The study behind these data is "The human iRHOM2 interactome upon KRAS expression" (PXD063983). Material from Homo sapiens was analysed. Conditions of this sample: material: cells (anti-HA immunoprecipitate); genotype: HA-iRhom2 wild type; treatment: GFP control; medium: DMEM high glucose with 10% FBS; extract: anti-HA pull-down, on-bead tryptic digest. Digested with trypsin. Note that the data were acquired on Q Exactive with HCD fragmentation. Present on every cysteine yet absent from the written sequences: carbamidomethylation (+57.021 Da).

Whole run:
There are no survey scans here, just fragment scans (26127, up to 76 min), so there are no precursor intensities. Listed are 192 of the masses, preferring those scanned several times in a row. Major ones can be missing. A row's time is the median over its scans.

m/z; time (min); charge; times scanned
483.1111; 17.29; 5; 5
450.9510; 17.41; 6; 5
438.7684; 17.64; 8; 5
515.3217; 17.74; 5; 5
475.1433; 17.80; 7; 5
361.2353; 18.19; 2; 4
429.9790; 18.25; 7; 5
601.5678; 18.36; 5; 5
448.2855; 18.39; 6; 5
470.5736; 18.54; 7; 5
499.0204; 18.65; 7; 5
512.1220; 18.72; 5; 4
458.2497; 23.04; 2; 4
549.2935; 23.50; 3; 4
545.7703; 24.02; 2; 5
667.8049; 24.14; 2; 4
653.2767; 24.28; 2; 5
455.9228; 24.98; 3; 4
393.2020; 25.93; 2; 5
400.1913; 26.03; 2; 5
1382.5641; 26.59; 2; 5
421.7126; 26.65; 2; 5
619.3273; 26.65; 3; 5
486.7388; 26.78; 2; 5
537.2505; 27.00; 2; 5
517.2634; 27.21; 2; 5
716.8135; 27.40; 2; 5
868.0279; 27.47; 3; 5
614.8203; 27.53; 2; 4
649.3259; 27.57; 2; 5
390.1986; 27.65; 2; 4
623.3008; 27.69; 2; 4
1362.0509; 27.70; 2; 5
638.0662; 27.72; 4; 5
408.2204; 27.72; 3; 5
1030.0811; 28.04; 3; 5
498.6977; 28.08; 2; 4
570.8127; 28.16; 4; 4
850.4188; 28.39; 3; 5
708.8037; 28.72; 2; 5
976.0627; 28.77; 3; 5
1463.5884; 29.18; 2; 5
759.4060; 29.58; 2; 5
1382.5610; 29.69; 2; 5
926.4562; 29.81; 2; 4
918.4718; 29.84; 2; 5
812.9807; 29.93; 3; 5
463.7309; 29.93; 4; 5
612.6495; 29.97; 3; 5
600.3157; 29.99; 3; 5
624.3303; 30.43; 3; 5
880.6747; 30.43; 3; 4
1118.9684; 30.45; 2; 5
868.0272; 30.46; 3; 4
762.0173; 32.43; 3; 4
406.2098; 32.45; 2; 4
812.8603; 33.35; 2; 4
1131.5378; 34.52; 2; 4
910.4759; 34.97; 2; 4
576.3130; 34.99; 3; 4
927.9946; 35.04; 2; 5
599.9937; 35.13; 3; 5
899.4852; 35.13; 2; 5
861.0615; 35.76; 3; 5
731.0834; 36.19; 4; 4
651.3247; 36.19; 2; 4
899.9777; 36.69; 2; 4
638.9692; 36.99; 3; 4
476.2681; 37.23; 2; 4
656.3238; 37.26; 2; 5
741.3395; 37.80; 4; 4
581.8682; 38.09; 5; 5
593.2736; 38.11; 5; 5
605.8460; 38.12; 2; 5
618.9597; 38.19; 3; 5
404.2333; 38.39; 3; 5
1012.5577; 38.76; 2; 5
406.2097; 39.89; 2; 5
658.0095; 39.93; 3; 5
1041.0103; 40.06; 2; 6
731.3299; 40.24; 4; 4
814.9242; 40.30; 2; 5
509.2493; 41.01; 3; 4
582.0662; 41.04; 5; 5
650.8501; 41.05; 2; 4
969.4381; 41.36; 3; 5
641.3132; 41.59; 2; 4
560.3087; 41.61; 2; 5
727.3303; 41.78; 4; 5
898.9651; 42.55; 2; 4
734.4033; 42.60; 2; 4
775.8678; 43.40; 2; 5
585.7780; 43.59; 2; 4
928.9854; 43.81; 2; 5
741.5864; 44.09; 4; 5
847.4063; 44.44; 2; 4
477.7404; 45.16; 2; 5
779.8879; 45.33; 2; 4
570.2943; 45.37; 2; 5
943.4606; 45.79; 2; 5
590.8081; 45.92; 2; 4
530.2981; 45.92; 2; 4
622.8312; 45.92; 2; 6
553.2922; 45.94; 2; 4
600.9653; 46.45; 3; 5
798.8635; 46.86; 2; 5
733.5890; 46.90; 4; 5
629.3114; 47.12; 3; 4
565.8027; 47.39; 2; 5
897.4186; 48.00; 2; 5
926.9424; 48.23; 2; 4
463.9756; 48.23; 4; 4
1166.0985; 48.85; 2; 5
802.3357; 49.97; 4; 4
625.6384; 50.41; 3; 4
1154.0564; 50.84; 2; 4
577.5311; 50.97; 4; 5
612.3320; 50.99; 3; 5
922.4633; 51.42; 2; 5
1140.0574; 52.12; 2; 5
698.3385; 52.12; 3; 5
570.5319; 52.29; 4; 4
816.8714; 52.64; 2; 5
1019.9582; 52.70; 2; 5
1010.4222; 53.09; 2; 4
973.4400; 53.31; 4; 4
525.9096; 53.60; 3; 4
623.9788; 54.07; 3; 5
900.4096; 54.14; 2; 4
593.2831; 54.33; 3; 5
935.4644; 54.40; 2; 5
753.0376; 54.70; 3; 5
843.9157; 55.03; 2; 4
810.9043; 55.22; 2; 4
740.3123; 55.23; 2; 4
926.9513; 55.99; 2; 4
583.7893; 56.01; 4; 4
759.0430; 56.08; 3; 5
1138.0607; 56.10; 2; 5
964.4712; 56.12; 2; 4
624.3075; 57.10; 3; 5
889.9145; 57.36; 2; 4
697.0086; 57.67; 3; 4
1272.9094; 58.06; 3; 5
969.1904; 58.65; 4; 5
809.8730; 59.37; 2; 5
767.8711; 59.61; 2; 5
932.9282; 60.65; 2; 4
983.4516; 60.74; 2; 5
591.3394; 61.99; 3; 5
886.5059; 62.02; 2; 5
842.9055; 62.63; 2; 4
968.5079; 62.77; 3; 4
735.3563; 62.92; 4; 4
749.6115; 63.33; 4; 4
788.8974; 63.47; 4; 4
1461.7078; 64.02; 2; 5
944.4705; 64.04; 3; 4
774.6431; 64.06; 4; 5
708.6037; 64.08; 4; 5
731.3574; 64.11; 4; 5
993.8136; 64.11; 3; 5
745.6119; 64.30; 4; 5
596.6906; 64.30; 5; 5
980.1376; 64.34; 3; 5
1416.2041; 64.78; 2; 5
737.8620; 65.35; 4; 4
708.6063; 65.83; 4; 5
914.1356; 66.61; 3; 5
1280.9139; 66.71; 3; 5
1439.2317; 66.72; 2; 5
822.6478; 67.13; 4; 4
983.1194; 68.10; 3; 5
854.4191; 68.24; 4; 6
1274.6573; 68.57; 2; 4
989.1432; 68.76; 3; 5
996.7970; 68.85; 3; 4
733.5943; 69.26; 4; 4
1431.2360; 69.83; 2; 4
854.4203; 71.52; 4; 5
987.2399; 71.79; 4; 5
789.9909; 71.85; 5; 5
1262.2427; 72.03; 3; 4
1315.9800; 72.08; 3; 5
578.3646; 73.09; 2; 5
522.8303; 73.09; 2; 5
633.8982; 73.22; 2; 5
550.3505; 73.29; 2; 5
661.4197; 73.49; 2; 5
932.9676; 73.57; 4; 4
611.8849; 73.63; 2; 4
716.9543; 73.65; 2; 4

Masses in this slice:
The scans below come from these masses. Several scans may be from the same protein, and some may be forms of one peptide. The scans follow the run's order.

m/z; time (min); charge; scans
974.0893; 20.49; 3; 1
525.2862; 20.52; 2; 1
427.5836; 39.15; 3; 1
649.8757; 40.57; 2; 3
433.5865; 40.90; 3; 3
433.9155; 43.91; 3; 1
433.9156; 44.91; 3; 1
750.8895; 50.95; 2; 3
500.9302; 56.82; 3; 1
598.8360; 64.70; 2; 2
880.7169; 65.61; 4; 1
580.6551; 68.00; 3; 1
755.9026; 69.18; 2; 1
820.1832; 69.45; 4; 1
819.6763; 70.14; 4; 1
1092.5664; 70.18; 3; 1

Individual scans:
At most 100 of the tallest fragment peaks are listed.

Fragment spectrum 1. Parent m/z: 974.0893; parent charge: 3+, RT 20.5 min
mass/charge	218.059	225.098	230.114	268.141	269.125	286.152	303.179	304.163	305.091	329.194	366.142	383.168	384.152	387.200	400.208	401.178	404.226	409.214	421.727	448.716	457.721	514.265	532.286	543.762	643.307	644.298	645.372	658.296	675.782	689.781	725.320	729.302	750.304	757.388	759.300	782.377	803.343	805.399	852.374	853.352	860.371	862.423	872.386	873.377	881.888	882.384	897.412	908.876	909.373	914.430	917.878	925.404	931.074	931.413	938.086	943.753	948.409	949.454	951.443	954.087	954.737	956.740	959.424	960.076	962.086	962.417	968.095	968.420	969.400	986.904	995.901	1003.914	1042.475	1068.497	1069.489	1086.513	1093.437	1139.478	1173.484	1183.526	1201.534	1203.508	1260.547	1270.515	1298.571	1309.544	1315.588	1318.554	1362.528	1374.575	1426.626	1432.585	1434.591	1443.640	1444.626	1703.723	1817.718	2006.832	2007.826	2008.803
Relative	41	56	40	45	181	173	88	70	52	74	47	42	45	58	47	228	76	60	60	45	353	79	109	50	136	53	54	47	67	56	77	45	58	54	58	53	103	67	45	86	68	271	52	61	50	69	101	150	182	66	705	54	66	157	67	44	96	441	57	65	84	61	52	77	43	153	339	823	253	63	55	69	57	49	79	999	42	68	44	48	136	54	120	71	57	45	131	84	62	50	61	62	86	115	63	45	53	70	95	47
Suggested sequence: ERDLERDSGCCVQNDHSGCIQTQR (prob. 99%)
Protein: Inactive rhomboid protein 2 (RHBDF2, Q6PJF5)
Matched peaks: int. GC at 218.059 | int. HS at 225.098 | int. QT at 230.114 | b2-H2O at 268.141 | b2-NH3 at 269.125 | b2 at 286.152 | y2 at 303.179 | int. SGC at 305.091 | b3-H2O at 383.168 | b3-NH3 at 384.152 | y3-NH3 at 387.200 | b6²⁺ at 400.208 | b3 at 401.178 | y3 at 404.226 | b7-H2O²⁺ at 448.716 | b7²⁺ at 457.721 | b4 at 514.265 | y4 at 532.286 | y9²⁺ at 543.762 | b5 at 643.307 | y5 at 645.372 | y11²⁺ at 658.296 | b11²⁺ at 689.781 | b6-NH3 at 782.377 | b13²⁺ at 803.343 | y6 at 805.399 | b14²⁺ at 860.371 | y7 at 862.423 | b7-NH3 at 897.412 | b15-H2O²⁺ at 908.876 | b15-NH3²⁺ at 909.373 | b7 at 914.430 | b15²⁺ at 917.878 | y23³⁺ at 931.074 | y23³⁺ 13C at 931.413 | y8 at 949.454 | prec-H2O³⁺ at 968.095 | prec-NH3³⁺ at 968.420 | y17²⁺ at 1003.914 | y9-H2O at 1068.497 | y9-NH3 at 1069.489 | y9 at 1086.513 | y19²⁺ at 1139.478 | y10-H2O at 1183.526 | y10 at 1201.534 | y21²⁺ at 1260.547 | y11-NH3 at 1298.571 | b22²⁺ at 1309.544 | y11 at 1315.588 | y12-NH3 at 1426.626 | y12 at 1443.640 | b15-NH3 at 1817.718 | y17 at 2006.832 | y17 13C at 2007.826

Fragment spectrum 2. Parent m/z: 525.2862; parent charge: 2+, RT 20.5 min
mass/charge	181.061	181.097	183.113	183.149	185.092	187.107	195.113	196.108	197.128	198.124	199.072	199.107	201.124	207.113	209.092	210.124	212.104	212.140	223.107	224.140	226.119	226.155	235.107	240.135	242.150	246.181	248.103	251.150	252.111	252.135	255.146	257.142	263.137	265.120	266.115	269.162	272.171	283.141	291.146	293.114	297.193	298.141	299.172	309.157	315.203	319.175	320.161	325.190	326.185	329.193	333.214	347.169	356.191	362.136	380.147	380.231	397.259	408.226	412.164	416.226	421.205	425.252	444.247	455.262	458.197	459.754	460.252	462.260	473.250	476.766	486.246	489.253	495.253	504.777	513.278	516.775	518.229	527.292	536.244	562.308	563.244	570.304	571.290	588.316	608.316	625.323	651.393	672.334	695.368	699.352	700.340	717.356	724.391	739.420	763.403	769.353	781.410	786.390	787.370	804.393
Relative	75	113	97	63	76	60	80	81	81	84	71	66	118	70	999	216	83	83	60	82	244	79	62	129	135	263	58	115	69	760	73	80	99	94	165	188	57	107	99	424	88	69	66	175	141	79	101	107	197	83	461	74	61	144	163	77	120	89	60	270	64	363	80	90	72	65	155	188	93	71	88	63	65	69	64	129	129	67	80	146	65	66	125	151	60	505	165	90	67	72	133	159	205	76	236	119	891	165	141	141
Suggested sequence: (+26)-NKGVYESVK (prob. 90%)
Protein: Inactive rhomboid protein 2 (RHBDF2, Q6PJF5)
Matched peaks: int. SV at 187.107 | y2 at 246.181 | b2-H2O at 251.150 | b2-NH3 at 252.135 | int. YE-CO at 265.120 | b2 at 269.162 | int. YE at 293.114 | b3-NH3 at 309.157 | y3-H2O at 315.203 | int. GVY at 320.161 | b3 at 326.185 | y3 at 333.214 | int. YES-H2O at 362.136 | int. YES at 380.147 | a4 at 397.259 | b4-NH3 at 408.226 | b4 at 425.252 | y4-H2O at 444.247 | y8²⁺ at 455.262 | y4 at 462.260 | prec-NH3²⁺ at 516.775 | b5-H2O at 570.304 | b5-NH3 at 571.290 | b5 at 588.316 | y5 at 625.323 | b6-H2O at 699.352 | b6-NH3 at 700.340 | b6 at 717.356 | y6 at 724.391 | y7-H2O at 763.403 | y7 at 781.410 | b7-H2O at 786.390 | b7-NH3 at 787.370 | b7 at 804.393

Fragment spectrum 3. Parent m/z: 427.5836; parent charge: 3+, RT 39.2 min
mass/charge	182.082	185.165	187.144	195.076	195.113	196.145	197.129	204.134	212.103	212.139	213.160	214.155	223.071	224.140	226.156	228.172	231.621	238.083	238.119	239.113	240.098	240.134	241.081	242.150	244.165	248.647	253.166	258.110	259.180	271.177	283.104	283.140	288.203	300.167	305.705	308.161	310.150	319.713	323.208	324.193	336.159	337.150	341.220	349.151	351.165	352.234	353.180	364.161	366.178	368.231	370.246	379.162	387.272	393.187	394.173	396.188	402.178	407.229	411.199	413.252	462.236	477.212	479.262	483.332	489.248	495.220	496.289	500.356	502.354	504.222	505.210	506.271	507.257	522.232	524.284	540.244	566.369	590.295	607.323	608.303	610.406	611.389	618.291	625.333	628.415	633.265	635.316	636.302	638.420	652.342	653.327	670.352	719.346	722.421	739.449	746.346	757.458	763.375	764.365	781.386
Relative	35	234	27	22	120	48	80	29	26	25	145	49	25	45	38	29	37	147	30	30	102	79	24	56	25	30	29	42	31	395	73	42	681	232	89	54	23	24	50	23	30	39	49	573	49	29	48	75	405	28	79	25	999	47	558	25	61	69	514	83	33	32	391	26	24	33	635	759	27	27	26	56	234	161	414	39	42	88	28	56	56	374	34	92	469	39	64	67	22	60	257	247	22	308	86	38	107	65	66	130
Suggested sequence: KD(-h2o)GQIEQLVLR (prob. 70%)
Protein: Inactive rhomboid protein 2 (RHBDF2, Q6PJF5), if the peptide is right
Matched peaks: int. LV-CO at 185.165 | int. LV at 213.160 | int. QI-CO at 214.155 | int. EQ-H2O at 240.098 | int. QI at 242.150 | int. EQ at 258.110 | y2-NH3 at 271.177 | int. D(-h2o)GQ at 283.104 | b3 at 283.140 | y2 at 288.203 | int. QLV at 341.220 | y3-NH3 at 370.246 | y3 at 387.272 | b4-H2O at 393.187 | b4-NH3 at 394.173 | int. D(-h2o)GQI at 396.188 | b4 at 411.199 | y4-NH3 at 483.332 | a5 at 496.289 | y4 at 500.356 | b5-H2O at 506.271 | b5-NH3 at 507.257 | b5 at 524.284 | y5-NH3 at 611.389 | a6 at 625.333 | y5 at 628.415 | b6-H2O at 635.316 | b6-NH3 at 636.302 | b6 at 653.327 | y6-H2O at 739.449 | y6 at 757.458 | b7-H2O at 763.375 | b7-NH3 at 764.365 | b7 at 781.386

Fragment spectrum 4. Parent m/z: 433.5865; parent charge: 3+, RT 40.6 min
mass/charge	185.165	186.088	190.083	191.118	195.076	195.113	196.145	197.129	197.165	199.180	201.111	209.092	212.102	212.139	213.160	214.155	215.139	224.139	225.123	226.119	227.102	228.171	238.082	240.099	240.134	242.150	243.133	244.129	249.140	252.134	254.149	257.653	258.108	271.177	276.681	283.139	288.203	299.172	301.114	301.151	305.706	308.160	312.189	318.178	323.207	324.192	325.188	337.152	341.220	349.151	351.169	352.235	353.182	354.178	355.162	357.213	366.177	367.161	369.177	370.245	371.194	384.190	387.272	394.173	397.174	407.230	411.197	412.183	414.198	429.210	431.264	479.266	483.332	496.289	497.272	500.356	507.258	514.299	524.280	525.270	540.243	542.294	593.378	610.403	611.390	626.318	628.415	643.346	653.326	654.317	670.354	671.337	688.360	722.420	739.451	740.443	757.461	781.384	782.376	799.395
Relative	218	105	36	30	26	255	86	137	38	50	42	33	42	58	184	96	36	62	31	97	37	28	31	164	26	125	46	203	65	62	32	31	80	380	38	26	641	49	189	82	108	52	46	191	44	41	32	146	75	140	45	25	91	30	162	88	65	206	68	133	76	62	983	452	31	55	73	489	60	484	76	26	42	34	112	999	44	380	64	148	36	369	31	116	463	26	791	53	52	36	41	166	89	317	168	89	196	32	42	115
Suggested sequence: KDGQIEQLVLR (prob. 99%)
Protein: Inactive rhomboid protein 2 (RHBDF2, Q6PJF5)
Matched peaks: int. LV-CO at 185.165 | int. GQ at 186.088 | int. LV at 213.160 | int. QI-CO at 214.155 | int. IE-CO at 215.139 | int. IE-H2O at 225.123 | b2-H2O at 226.119 | b2-NH3 at 227.102 | int. EQ-H2O at 240.099 | int. QI at 242.150 | int. IE at 243.133 | b2 at 244.129 | int. EQ at 258.108 | y2-NH3 at 271.177 | b3-H2O at 283.139 | y2 at 288.203 | int. GQI at 299.172 | int. DGQ at 301.114 | b3 at 301.151 | int. QLV at 341.220 | int. QIE-H2O at 353.182 | y3-NH3 at 370.245 | int. QIE at 371.194 | y3 at 387.272 | b4-H2O at 411.197 | b4-NH3 at 412.183 | int. DGQI at 414.198 | b4 at 429.210 | y4-NH3 at 483.332 | b9-H2O²⁺ at 497.272 | y4 at 500.356 | a5 at 514.299 | b5-H2O at 524.280 | b5-NH3 at 525.270 | b5 at 542.294 | y5-NH3 at 611.390 | y5 at 628.415 | a6 at 643.346 | b6-H2O at 653.326 | b6 at 671.337 | y6-H2O at 739.451 | y6 at 757.461 | b7-H2O at 781.384 | b7-NH3 at 782.376 | b7 at 799.395

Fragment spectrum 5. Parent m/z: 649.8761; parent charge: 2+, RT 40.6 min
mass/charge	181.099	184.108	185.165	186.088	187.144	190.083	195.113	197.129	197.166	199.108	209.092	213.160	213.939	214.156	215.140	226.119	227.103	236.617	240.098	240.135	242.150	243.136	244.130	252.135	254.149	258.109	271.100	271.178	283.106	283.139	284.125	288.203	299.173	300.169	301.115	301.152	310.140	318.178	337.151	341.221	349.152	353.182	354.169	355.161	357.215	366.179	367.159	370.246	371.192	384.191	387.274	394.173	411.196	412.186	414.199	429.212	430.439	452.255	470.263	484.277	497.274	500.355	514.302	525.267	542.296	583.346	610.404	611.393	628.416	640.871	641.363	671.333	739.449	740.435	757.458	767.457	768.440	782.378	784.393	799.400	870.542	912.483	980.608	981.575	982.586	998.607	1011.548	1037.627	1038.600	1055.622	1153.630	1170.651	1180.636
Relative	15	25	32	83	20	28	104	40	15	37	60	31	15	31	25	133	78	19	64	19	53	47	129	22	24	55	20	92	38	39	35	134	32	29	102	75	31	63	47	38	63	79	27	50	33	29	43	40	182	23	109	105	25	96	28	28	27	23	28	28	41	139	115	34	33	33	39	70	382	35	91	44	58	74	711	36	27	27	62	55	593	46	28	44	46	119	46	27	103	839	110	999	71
Same neutral mass as scan 4, in a different charge state and at about the same time. Shared peaks include scan 4's b5, b6, b7, y2, y3, y4, y5 and y6.
Suggested sequence: KDGQIEQLVLR (prob. 99%)
Protein: Inactive rhomboid protein 2 (RHBDF2, Q6PJF5)
Matched peaks: int. LV-CO at 185.165 | int. GQ at 186.088 | int. LV at 213.160 | int. QI-CO at 214.156 | int. IE-CO at 215.140 | b2-H2O at 226.119 | b2-NH3 at 227.103 | int. EQ-H2O at 240.098 | int. QI at 242.150 | int. IE at 243.136 | b2 at 244.130 | int. EQ at 258.109 | y2-NH3 at 271.178 | b3-H2O at 283.139 | b3-NH3 at 284.125 | y2 at 288.203 | int. GQI at 299.173 | int. DGQ at 301.115 | b3 at 301.152 | int. QLV at 341.221 | int. QIE-H2O at 353.182 | y3-NH3 at 370.246 | int. QIE at 371.192 | y3 at 387.274 | b4-H2O at 411.196 | b4-NH3 at 412.186 | int. DGQI at 414.199 | b4 at 429.212 | int. EQLV at 470.263 | int. IEQL at 484.277 | b9-H2O²⁺ at 497.274 | y4 at 500.355 | a5 at 514.302 | b5-NH3 at 525.267 | b5 at 542.296 | y5-NH3 at 611.393 | y5 at 628.416 | prec-H2O²⁺ at 640.871 | prec-NH3²⁺ at 641.363 | b6 at 671.333 | y6-H2O at 739.449 | y6-NH3 at 740.435 | y6 at 757.458 | b7-NH3 at 782.378 | b7 at 799.400 | y7 at 870.542 | b8 at 912.483 | y8-H2O at 980.608 | y8-NH3 at 981.575 | y8-NH3 13C at 982.586 | y8 at 998.607 | b9 at 1011.548 | y9-H2O at 1037.627 | y9-NH3 at 1038.600 | y9 at 1055.622 | y10-NH3 at 1153.630 | y10 at 1170.651

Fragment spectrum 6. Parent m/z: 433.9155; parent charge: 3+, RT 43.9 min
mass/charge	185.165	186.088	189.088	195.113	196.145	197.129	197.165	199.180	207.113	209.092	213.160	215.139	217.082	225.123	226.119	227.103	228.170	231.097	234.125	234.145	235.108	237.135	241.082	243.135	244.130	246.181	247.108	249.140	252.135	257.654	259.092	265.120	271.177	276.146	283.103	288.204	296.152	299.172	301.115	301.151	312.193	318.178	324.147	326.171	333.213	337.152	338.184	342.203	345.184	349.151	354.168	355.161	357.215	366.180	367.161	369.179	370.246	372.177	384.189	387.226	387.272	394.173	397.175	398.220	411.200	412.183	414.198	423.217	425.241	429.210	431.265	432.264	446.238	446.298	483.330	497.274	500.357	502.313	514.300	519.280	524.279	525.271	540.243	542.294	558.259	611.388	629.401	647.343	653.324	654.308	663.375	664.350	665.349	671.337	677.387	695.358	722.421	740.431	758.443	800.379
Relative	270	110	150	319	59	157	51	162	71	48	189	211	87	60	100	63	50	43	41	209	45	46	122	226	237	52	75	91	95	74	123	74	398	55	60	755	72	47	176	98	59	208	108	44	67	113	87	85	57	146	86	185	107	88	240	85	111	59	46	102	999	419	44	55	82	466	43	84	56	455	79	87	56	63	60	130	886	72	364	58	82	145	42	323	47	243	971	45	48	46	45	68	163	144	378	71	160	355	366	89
Compared with scan 4, this peptide measures about 0.99 Da heavier. Recurring here: that scan's b2, b3, b4, b5, b6, y2, y3 and y4. Moved by the same mass: that scan's b7 to 800.379, y5 to 629.401, y6 to 758.443.
Suggested sequence: KDGQIEQ(deam)LVLR (prob. 99%)
Protein: Inactive rhomboid protein 2 (RHBDF2, Q6PJF5)
Matched peaks: int. LV-CO at 185.165 | int. GQ at 186.088 | int. LV at 213.160 | int. IE-CO at 215.139 | int. IE-H2O at 225.123 | b2-H2O at 226.119 | b2-NH3 at 227.103 | int. EQ(deam)-CO at 231.097 | int. EQ(deam)-H2O at 241.082 | int. IE at 243.135 | b2 at 244.130 | int. EQ(deam) at 259.092 | y2-NH3 at 271.177 | y2 at 288.204 | int. GQI at 299.172 | int. DGQ at 301.115 | b3 at 301.151 | int. Q(deam)LV at 342.203 | int. IEQ(deam)-H2O at 354.168 | y3-NH3 at 370.246 | int. IEQ(deam) at 372.177 | y3 at 387.272 | b4-H2O at 411.200 | b4-NH3 at 412.183 | int. DGQI at 414.198 | b4 at 429.210 | y4-NH3 at 483.330 | y4 at 500.357 | a5 at 514.300 | b5-H2O at 524.279 | b5-NH3 at 525.271 | b5 at 542.294 | y5 at 629.401 | b6-H2O at 653.324 | b6-NH3 at 654.308 | b6 at 671.337 | y6-H2O at 740.431 | y6 at 758.443 | b7 at 800.379

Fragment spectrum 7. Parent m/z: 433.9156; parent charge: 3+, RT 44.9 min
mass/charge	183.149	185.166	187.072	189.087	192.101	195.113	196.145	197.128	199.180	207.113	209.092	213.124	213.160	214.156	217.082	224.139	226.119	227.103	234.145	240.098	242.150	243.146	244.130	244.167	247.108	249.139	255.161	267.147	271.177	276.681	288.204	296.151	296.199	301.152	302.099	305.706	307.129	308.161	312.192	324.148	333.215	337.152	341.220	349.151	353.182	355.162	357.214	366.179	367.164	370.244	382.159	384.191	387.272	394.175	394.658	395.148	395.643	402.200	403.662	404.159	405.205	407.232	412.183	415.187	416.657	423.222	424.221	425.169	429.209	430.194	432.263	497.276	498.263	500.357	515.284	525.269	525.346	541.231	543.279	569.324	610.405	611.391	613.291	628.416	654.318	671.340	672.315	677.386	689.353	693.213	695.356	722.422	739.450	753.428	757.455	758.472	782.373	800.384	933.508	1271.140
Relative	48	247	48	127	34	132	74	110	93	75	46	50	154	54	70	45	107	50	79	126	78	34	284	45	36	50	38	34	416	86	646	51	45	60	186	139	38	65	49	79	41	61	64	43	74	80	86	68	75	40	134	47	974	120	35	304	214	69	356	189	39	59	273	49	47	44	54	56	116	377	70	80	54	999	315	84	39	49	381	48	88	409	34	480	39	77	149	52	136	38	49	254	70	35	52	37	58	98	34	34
Same precursor as scan 6. A modification may sit on another residue here, which would move the fragments between the two sites. Shared peaks include that scan's b2, b3, b7, y2, y3 and y4.
Suggested sequence: KDGQ(deam)IEQLVLR (prob. 98%)
Protein: Inactive rhomboid protein 2 (RHBDF2, Q6PJF5)
Matched peaks: int. LV-CO at 185.166 | int. GQ(deam) at 187.072 | int. LV at 213.160 | int. QL-CO at 214.156 | b2-H2O at 226.119 | b2-NH3 at 227.103 | int. QL at 242.150 | b2 at 244.130 | y2-NH3 at 271.177 | y2 at 288.204 | b3 at 301.152 | int. DGQ(deam) at 302.099 | int. QLV at 341.220 | y3-NH3 at 370.244 | y3 at 387.272 | a4 at 402.200 | b4-H2O at 412.183 | int. DGQ(deam)I at 415.187 | b4 at 430.194 | b9-NH3²⁺ at 498.263 | y4 at 500.357 | a5 at 515.284 | b5-H2O at 525.269 | b5 at 543.279 | y5-NH3 at 611.391 | y5 at 628.416 | b6 at 672.315 | y6-H2O at 739.450 | y6 at 757.455 | b7-H2O at 782.373 | b7 at 800.384

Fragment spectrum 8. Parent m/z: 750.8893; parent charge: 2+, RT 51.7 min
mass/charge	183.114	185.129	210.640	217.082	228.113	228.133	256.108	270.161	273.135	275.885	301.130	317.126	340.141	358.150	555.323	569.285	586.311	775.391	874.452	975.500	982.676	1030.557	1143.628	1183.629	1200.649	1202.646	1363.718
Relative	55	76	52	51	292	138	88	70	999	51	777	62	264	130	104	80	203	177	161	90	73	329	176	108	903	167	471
Suggested sequence: HYGLGVVGNW(ox)LNR (prob. 70%)
Protein: Inactive rhomboid protein 2 (RHBDF2, Q6PJF5), if the peptide is right
Matched peaks: int. LN at 228.133 | a2 at 273.135 | b2 at 301.130 | int. NW(ox) at 317.126 | b3-H2O at 340.141 | b3 at 358.150 | y4-H2O at 586.311 | y6 at 775.391 | y7 at 874.452 | y9 at 1030.557 | y10 at 1143.628 | y11-NH3 at 1183.629 | y11 at 1200.649 | y12 at 1363.718

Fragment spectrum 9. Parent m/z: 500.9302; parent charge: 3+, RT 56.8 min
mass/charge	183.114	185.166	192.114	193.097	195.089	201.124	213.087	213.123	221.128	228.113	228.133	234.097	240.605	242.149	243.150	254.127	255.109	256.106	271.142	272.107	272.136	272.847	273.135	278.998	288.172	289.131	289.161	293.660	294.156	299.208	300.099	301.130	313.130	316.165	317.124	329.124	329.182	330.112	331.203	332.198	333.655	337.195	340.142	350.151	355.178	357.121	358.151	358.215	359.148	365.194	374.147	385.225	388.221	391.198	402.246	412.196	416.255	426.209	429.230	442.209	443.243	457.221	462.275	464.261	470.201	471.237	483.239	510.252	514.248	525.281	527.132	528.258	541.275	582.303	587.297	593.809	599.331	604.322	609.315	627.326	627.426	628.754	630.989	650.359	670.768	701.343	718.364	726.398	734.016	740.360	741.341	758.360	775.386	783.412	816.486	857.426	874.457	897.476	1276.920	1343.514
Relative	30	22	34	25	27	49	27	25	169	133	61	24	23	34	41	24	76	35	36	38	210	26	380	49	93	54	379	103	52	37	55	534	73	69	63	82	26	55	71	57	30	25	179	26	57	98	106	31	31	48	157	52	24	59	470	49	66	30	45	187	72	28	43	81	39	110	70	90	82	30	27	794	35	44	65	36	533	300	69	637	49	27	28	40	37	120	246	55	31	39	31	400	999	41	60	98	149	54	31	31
Suggested sequence: HYGLGVVGNW(ox)LNR (prob. 75%)
Protein: Inactive rhomboid protein 2 (RHBDF2, Q6PJF5), if the peptide is right
Matched peaks: int. LN at 228.133 | int. VGN at 271.142 | y2-NH3 at 272.136 | a2 at 273.135 | int. W(ox)L-CO at 288.172 | int. NW(ox)-CO at 289.131 | y2 at 289.161 | b2 at 301.130 | int. W(ox)L at 316.165 | int. NW(ox) at 317.124 | b3-H2O at 340.142 | b3 at 358.151 | int. GNW(ox) at 374.147 | int. YGLG at 391.198 | y3 at 402.246 | a4 at 443.243 | b4 at 471.237 | b5-H2O at 510.252 | b5 at 528.258 | y4-NH3 at 587.297 | a6 at 599.331 | y4 at 604.322 | b6-H2O at 609.315 | b6 at 627.326 | y5-NH3 at 701.343 | y5 at 718.364 | b7 at 726.398 | y6-NH3 at 758.360 | y6 at 775.386 | b8 at 783.412 | y7-NH3 at 857.426 | y7 at 874.457

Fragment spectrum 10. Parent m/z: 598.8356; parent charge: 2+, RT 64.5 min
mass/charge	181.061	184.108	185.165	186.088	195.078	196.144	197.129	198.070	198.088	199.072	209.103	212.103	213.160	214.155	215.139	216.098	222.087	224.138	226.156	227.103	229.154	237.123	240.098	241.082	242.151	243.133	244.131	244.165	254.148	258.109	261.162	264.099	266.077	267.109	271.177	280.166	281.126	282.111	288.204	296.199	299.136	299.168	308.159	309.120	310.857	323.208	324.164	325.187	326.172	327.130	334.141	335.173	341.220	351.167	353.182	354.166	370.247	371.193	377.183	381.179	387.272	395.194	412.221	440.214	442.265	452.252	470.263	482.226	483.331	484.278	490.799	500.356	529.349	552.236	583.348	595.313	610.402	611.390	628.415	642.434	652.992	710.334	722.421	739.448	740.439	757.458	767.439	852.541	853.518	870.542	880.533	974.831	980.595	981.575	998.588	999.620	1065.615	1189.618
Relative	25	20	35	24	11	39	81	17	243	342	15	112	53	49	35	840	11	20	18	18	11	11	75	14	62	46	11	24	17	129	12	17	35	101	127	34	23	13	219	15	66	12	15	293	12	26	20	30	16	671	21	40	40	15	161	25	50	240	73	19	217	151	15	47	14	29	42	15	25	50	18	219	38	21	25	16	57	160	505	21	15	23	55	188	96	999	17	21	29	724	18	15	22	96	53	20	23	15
Relative to scan 5, this peptide measures about 102.08 Da lighter. The peaks in common include scan 5's y2, y3, y4, y5, y6 and y7. Moved by the same mass: scan 5's b3 to 199.072 (b2 here), b4 to 327.130 (b3 here), b5 to 440.214 (b4 here).
Suggested sequence: (+26)-DGQIEQLVLR (prob. 90%)
Protein: Inactive rhomboid protein 2 (RHBDF2, Q6PJF5)
Matched peaks: b2-H2O at 181.061 | int. LV-CO at 185.165 | int. GQ at 186.088 | b2 at 199.072 | int. LV at 213.160 | int. QI-CO at 214.155 | int. IE-CO at 215.139 | int. EQ-H2O at 240.098 | int. QI at 242.151 | int. IE at 243.133 | int. EQ at 258.109 | y2-NH3 at 271.177 | y2 at 288.204 | a3 at 299.136 | b3-H2O at 309.120 | b3 at 327.130 | int. QLV at 341.220 | int. QIE-H2O at 353.182 | y3-NH3 at 370.247 | int. QIE at 371.193 | y3 at 387.272 | a4 at 412.221 | b4 at 440.214 | int. EQLV at 470.263 | y4-NH3 at 483.331 | int. IEQL at 484.278 | y8-H2O²⁺ at 490.799 | y4 at 500.356 | b5-NH3 at 552.236 | y5-NH3 at 611.390 | y5 at 628.415 | y6-H2O at 739.448 | y6 at 757.458 | y7-NH3 at 853.518 | y7 at 870.542 | y8-H2O at 980.595 | y8-NH3 at 981.575

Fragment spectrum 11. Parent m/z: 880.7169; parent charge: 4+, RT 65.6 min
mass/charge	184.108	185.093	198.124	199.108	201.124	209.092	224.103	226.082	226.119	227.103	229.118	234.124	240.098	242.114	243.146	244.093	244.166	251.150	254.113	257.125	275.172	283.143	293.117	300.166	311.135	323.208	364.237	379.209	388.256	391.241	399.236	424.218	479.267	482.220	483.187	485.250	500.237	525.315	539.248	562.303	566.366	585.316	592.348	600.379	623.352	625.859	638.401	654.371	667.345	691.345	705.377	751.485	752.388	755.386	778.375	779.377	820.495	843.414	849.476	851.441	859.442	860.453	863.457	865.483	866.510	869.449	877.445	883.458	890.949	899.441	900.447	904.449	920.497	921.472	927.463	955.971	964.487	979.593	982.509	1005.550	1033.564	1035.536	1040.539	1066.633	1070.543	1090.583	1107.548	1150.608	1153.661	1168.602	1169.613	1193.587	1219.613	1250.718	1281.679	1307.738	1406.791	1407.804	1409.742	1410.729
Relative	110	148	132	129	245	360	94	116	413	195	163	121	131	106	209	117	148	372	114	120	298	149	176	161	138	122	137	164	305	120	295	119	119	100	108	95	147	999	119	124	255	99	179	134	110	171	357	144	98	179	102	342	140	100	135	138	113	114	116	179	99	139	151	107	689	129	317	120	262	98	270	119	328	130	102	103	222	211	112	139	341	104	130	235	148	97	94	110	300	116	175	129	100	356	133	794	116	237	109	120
Suggested sequence: NKGVYESVKYIQQENFWVGPSSIDLIHLGAK (prob. 99%)
Protein: Inactive rhomboid protein 2 (RHBDF2, Q6PJF5)
Matched peaks: int. PS at 185.093 | y2-NH3 at 201.124 | int. GPS-H2O at 224.103 | int. EN-H2O at 226.082 | b2-NH3 at 226.119 | int. ID at 229.118 | int. GPS at 242.114 | b2 at 243.146 | int. EN at 244.093 | int. IH at 251.150 | int. QQ at 257.125 | y3 at 275.172 | b3-NH3 at 283.143 | b3 at 300.166 | int. LIH at 364.237 | int. HLGA at 379.209 | y4 at 388.256 | b4 at 399.236 | int. PSSID at 500.237 | y5 at 525.315 | b5 at 562.303 | y12²⁺ at 625.859 | y6 at 638.401 | y13²⁺ at 654.371 | b6 at 691.345 | b12²⁺ at 705.377 | y7 at 751.485 | b7 at 778.375 | y8-NH3 at 849.476 | b8-H2O at 859.442 | y8 at 866.510 | b8 at 877.445 | b15²⁺ at 890.949 | b16-NH3²⁺ at 955.971 | b16²⁺ at 964.487 | y9 at 979.593 | b9 at 1005.550 | y10 at 1066.633 | y11 at 1153.661 | b10 at 1168.602 | y12 at 1250.718 | b11 at 1281.679 | y13 at 1307.738 | y14 at 1406.791 | b12 at 1409.742

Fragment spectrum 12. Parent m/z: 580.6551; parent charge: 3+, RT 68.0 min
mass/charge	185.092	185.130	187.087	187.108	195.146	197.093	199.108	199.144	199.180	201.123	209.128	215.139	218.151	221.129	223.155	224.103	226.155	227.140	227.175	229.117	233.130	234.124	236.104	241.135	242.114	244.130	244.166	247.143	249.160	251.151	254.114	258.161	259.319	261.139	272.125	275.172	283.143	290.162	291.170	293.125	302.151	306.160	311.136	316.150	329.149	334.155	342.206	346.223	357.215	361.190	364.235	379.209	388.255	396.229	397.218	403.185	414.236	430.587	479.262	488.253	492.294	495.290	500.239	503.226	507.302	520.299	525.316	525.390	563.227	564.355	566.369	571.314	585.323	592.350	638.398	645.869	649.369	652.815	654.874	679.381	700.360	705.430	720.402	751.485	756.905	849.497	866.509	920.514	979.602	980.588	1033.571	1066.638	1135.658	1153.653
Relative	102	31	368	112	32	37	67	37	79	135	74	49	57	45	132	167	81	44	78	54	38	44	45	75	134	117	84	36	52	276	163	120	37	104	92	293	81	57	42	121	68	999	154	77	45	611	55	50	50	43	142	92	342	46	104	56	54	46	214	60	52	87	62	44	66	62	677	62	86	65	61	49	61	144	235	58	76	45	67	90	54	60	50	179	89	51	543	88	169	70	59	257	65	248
Relative to scan 11, this peptide measures about 1779.90 Da lighter. Recurring here: scan 11's y4, y5, y6, y7, y8, y9, y10 and y11.
Suggested sequence: FWVGPSSIDLIHLGAK (prob. 99%)
Protein: Inactive rhomboid protein 2 (RHBDF2, Q6PJF5)
Matched peaks: int. PS at 185.092 | int. LI-CO at 199.180 | y2-NH3 at 201.123 | y2 at 218.151 | int. IH-CO at 223.155 | int. GPS-H2O at 224.103 | int. LI at 227.175 | int. ID at 229.117 | int. GPS at 242.114 | int. IH at 251.151 | int. PSS-H2O at 254.114 | int. PSS at 272.125 | y3 at 275.172 | a2 at 306.160 | b2-H2O at 316.150 | b2 at 334.155 | int. LIH at 364.235 | int. HLGA at 379.209 | y4 at 388.255 | int. SSID at 403.185 | int. DLIH at 479.262 | int. PSSID at 500.239 | y5 at 525.316 | y6 at 638.398 | y7 at 751.485 | y8-NH3 at 849.497 | y8 at 866.509 | y9 at 979.602 | y10 at 1066.638 | y11-H2O at 1135.658 | y11 at 1153.653

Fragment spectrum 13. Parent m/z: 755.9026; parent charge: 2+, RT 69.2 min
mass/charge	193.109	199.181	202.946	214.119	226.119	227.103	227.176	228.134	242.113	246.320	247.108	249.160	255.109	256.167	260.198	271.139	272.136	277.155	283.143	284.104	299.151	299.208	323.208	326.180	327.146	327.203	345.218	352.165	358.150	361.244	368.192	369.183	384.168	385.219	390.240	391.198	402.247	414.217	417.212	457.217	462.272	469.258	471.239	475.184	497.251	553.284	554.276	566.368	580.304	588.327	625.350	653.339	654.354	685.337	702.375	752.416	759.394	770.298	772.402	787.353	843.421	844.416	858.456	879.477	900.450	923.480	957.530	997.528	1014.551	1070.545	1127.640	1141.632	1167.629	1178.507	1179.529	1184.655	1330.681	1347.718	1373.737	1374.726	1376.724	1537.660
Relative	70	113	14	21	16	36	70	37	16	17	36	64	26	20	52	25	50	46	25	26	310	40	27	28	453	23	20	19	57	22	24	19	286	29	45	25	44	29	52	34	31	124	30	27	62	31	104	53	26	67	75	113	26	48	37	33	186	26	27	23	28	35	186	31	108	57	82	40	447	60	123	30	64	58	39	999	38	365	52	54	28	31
Suggested sequence: (+26)-HYGLGVVGNWLNR (prob. 85%)
Protein: Inactive rhomboid protein 2 (RHBDF2, Q6PJF5)
Matched peaks: int. LN at 228.134 | int. GVV at 256.167 | int. VGN at 271.139 | y2-NH3 at 272.136 | a2 at 299.151 | b2 at 327.146 | int. GLGV at 327.203 | int. GNW at 358.150 | b3 at 384.168 | y3-NH3 at 385.219 | int. YGLG at 391.198 | y3 at 402.247 | int. NWL at 414.217 | a4 at 469.258 | int. GNWL at 471.239 | b4 at 497.251 | b5 at 554.276 | y4 at 588.327 | a6 at 625.350 | b6 at 653.339 | y5-NH3 at 685.337 | y5 at 702.375 | b7 at 752.416 | y6 at 759.394 | y7 at 858.456 | b9 at 923.480 | y8 at 957.530 | y9-NH3 at 997.528 | y9 at 1014.551 | y10 at 1127.640 | y11-NH3 at 1167.629 | y11 at 1184.655 | y12-NH3 at 1330.681 | y12 at 1347.718

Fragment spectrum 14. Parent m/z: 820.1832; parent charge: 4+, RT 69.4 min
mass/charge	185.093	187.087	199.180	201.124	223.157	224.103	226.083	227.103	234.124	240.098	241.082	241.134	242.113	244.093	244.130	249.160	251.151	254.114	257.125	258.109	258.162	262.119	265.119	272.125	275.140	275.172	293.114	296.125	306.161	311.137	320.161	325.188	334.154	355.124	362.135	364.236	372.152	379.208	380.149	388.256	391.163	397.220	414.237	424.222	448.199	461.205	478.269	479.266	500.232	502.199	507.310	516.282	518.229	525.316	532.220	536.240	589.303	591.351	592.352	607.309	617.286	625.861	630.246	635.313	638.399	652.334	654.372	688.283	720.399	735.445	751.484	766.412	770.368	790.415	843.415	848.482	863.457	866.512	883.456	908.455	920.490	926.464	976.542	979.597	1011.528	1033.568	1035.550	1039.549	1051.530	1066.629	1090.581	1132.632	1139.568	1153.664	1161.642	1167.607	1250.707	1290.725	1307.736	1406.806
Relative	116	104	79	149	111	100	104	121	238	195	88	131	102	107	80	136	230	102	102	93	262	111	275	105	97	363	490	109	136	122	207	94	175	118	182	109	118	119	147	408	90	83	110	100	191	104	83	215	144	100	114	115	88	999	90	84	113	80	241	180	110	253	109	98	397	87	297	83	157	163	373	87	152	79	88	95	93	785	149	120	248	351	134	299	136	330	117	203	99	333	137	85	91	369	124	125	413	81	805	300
Relative to scan 11, this peptide measures about 242.13 Da lighter. Recurring here: scan 11's y9, y10, y11, y12, y12²⁺, y13, y13²⁺ and y14. Moved by the same mass: scan 11's b5 to 320.161 (b3 here), b7 to 536.240 (b5 here), b10 to 926.464 (b8 here), b11 to 1039.549 (b9 here), b12 to 1167.607 (b10 here).
Suggested sequence: GVYESVKYIQQENFWVGPSSIDLIHLGAK (prob. 99%)
Protein: Inactive rhomboid protein 2 (RHBDF2, Q6PJF5)
Matched peaks: int. PS at 185.093 | y2-NH3 at 201.124 | int. IH-CO at 223.157 | int. GPS-H2O at 224.103 | int. EN-H2O at 226.083 | int. NF-CO at 234.124 | int. QE-H2O at 240.098 | int. GPS at 242.113 | int. EN at 244.093 | int. IH at 251.151 | int. PSS-H2O at 254.114 | int. QQ at 257.125 | int. QE at 258.109 | int. NF at 262.119 | int. YE-CO at 265.119 | int. PSS at 272.125 | y3 at 275.172 | int. YE at 293.114 | int. FW-CO at 306.161 | b3 at 320.161 | int. FW at 334.154 | int. YES-H2O at 362.135 | int. LIH at 364.236 | int. QEN at 372.152 | int. HLGA at 379.208 | int. YES at 380.149 | y4 at 388.256 | int. ENF at 391.163 | int. NFW at 448.199 | int. SVKY at 478.269 | int. DLIH at 479.266 | b5-H2O at 518.229 | y5 at 525.316 | b5 at 536.240 | y12²⁺ at 625.861 | y6 at 638.399 | y13²⁺ at 654.372 | y7 at 751.484 | b14²⁺ at 843.415 | y8 at 866.512 | b8-H2O at 908.455 | b8 at 926.464 | y9 at 979.597 | b9 at 1039.549 | y10 at 1066.629 | y11 at 1153.664 | b10 at 1167.607 | y12 at 1250.707 | y13 at 1307.736 | y14 at 1406.806

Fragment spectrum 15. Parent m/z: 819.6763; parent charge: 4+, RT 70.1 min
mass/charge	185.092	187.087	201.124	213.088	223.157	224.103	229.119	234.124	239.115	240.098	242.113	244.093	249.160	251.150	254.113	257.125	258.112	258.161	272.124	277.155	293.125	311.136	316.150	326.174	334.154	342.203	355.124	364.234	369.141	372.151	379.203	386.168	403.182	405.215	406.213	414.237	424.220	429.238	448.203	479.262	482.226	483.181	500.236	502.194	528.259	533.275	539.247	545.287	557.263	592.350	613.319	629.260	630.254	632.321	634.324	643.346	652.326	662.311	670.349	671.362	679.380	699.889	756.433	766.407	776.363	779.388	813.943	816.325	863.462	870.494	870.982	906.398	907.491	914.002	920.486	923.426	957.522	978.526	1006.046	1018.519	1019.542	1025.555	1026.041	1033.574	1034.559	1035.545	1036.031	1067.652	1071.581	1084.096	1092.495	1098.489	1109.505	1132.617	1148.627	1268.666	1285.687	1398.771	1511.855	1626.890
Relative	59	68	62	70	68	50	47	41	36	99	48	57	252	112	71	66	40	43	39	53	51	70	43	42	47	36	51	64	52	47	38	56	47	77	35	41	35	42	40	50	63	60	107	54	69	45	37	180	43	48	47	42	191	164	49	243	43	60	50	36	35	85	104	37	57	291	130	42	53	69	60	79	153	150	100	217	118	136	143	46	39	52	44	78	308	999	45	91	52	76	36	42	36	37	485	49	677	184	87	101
Suggested sequence: YIQQENFWVGPSSIDLIHLGAKFSPCIR (prob. 99%)
Protein: Inactive rhomboid protein 2 (RHBDF2, Q6PJF5)
Matched peaks: int. PS at 185.092 | int. SI at 201.124 | int. IH-CO at 223.157 | int. GPS-H2O at 224.103 | int. ID at 229.119 | int. GPS at 242.113 | int. EN at 244.093 | a2 at 249.160 | int. IH at 251.150 | int. PSS-H2O at 254.113 | int. QQ at 257.125 | int. PSS at 272.124 | b2 at 277.155 | int. SID at 316.150 | int. FW at 334.154 | int. IDL at 342.203 | int. LIH at 364.234 | int. QEN at 372.151 | int. QQE at 386.168 | int. SSID at 403.182 | b3 at 405.215 | y11³⁺ at 429.238 | int. DLIH at 479.262 | int. PSSID at 500.236 | y4-NH3 at 528.259 | b4 at 533.275 | y4 at 545.287 | int. PSSIDL at 613.319 | y5 at 632.321 | a5 at 634.324 | y11²⁺ at 643.346 | b5 at 662.311 | y12²⁺ at 699.889 | y13²⁺ at 756.433 | b6 at 776.363 | y6 at 779.388 | y14²⁺ at 813.943 | y15²⁺ at 870.494 | b7-NH3 at 906.398 | y7 at 907.491 | y16²⁺ at 914.002 | b7 at 923.426 | y17²⁺ at 957.522 | y8 at 978.526 | y18²⁺ at 1006.046 | y9-NH3 at 1018.519 | y19-H2O²⁺ at 1025.555 | y19-NH3²⁺ at 1026.041 | y19²⁺ at 1034.559 | y9 at 1035.545 | y20²⁺ at 1084.096 | b8-NH3 at 1092.495 | b8 at 1109.505 | y10 at 1148.627 | y11-NH3 at 1268.666 | y11 at 1285.687 | y12 at 1398.771 | y13 at 1511.855 | y14 at 1626.890

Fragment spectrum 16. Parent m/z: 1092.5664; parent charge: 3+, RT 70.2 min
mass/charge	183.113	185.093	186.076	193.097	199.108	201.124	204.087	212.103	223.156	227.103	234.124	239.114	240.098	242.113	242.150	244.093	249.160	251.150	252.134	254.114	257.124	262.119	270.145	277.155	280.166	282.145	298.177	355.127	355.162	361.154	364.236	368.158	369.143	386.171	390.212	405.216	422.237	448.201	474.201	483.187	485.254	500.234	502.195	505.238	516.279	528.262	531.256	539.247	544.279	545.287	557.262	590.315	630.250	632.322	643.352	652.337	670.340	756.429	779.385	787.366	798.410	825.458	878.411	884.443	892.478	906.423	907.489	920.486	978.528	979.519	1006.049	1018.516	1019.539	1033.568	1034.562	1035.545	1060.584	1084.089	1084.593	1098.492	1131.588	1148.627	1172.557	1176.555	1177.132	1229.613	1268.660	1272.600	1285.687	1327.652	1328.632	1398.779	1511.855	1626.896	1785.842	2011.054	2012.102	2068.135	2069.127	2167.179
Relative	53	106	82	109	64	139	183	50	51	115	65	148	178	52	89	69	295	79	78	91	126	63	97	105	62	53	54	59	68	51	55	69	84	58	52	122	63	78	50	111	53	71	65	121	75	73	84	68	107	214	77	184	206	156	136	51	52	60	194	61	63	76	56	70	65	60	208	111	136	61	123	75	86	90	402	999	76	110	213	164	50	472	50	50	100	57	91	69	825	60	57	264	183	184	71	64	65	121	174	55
Same neutral mass as scan 15, at another charge and at about the same time. Shared peaks include that scan's y11²⁺, y12, y13, y13²⁺, y14, y18²⁺, y19²⁺ and y20²⁺.
Suggested sequence: YIQQENFWVGPSSIDLIHLGAKFSPCIR (prob. 99%)
Protein: Inactive rhomboid protein 2 (RHBDF2, Q6PJF5)
Matched peaks: int. SI-H2O at 183.113 | int. PS at 185.093 | int. SI at 201.124 | int. IH-CO at 223.156 | int. NF-CO at 234.124 | int. GPS at 242.113 | int. IQ at 242.150 | int. EN at 244.093 | a2 at 249.160 | int. IH at 251.150 | int. QQ at 257.124 | int. NF at 262.119 | b2 at 277.155 | int. LIH at 364.236 | int. QQE-H2O at 368.158 | int. QQE at 386.171 | b3 at 405.216 | int. NFW at 448.201 | int. PSSID at 500.234 | y4-NH3 at 528.262 | y4 at 545.287 | y5 at 632.322 | y11²⁺ at 643.352 | y13²⁺ at 756.429 | y6 at 779.385 | y7 at 907.489 | y8 at 978.528 | y18²⁺ at 1006.049 | y9-NH3 at 1018.516 | y19²⁺ at 1034.562 | y9 at 1035.545 | y20²⁺ at 1084.089 | y20²⁺ 13C at 1084.593 | y10-NH3 at 1131.588 | y10 at 1148.627 | y21²⁺ at 1177.132 | y11-NH3 at 1268.660 | y11 at 1285.687 | y12 at 1398.779 | y13 at 1511.855 | y14 at 1626.896 | y18 at 2011.054 | y19 at 2068.135 | y19 13C at 2069.127 | y20 at 2167.179

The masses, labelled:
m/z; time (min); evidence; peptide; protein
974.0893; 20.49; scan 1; ERDLERDSGCCVQNDHSGCIQTQR; RHBDF2
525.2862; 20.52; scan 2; (+26)-NKGVYESVK; RHBDF2
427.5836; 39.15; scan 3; KD(-h2o)GQIEQLVLR (uncertain); RHBDF2, if the peptide is right
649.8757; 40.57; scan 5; KDGQIEQLVLR; RHBDF2
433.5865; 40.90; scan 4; KDGQIEQLVLR; RHBDF2
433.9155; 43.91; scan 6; KDGQIEQ(deam)LVLR; RHBDF2
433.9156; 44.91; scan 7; KDGQ(deam)IEQLVLR; RHBDF2
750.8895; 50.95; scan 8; HYGLGVVGNW(ox)LNR (uncertain); RHBDF2, if the peptide is right
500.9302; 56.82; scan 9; HYGLGVVGNW(ox)LNR (uncertain); RHBDF2, if the peptide is right
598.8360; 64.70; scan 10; (+26)-DGQIEQLVLR; RHBDF2
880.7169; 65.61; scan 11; NKGVYESVKYIQQENFWVGPSSIDLIHLGAK; RHBDF2
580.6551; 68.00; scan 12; FWVGPSSIDLIHLGAK; RHBDF2
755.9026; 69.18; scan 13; (+26)-HYGLGVVGNWLNR; RHBDF2
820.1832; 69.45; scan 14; GVYESVKYIQQENFWVGPSSIDLIHLGAK; RHBDF2
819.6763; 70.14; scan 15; YIQQENFWVGPSSIDLIHLGAKFSPCIR; RHBDF2
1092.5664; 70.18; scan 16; YIQQENFWVGPSSIDLIHLGAKFSPCIR; RHBDF2

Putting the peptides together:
- Scans 1, 2, 4, 5, 6, 7, 10, 11, 12, 13, 14, 15 and 16: 9 peptides of Inactive rhomboid protein 2 (RHBDF2, Q6PJF5). These scans cover residues 368-380 and 442-513 of its 856 residues. Scans 3, 8 and 9 may belong here too.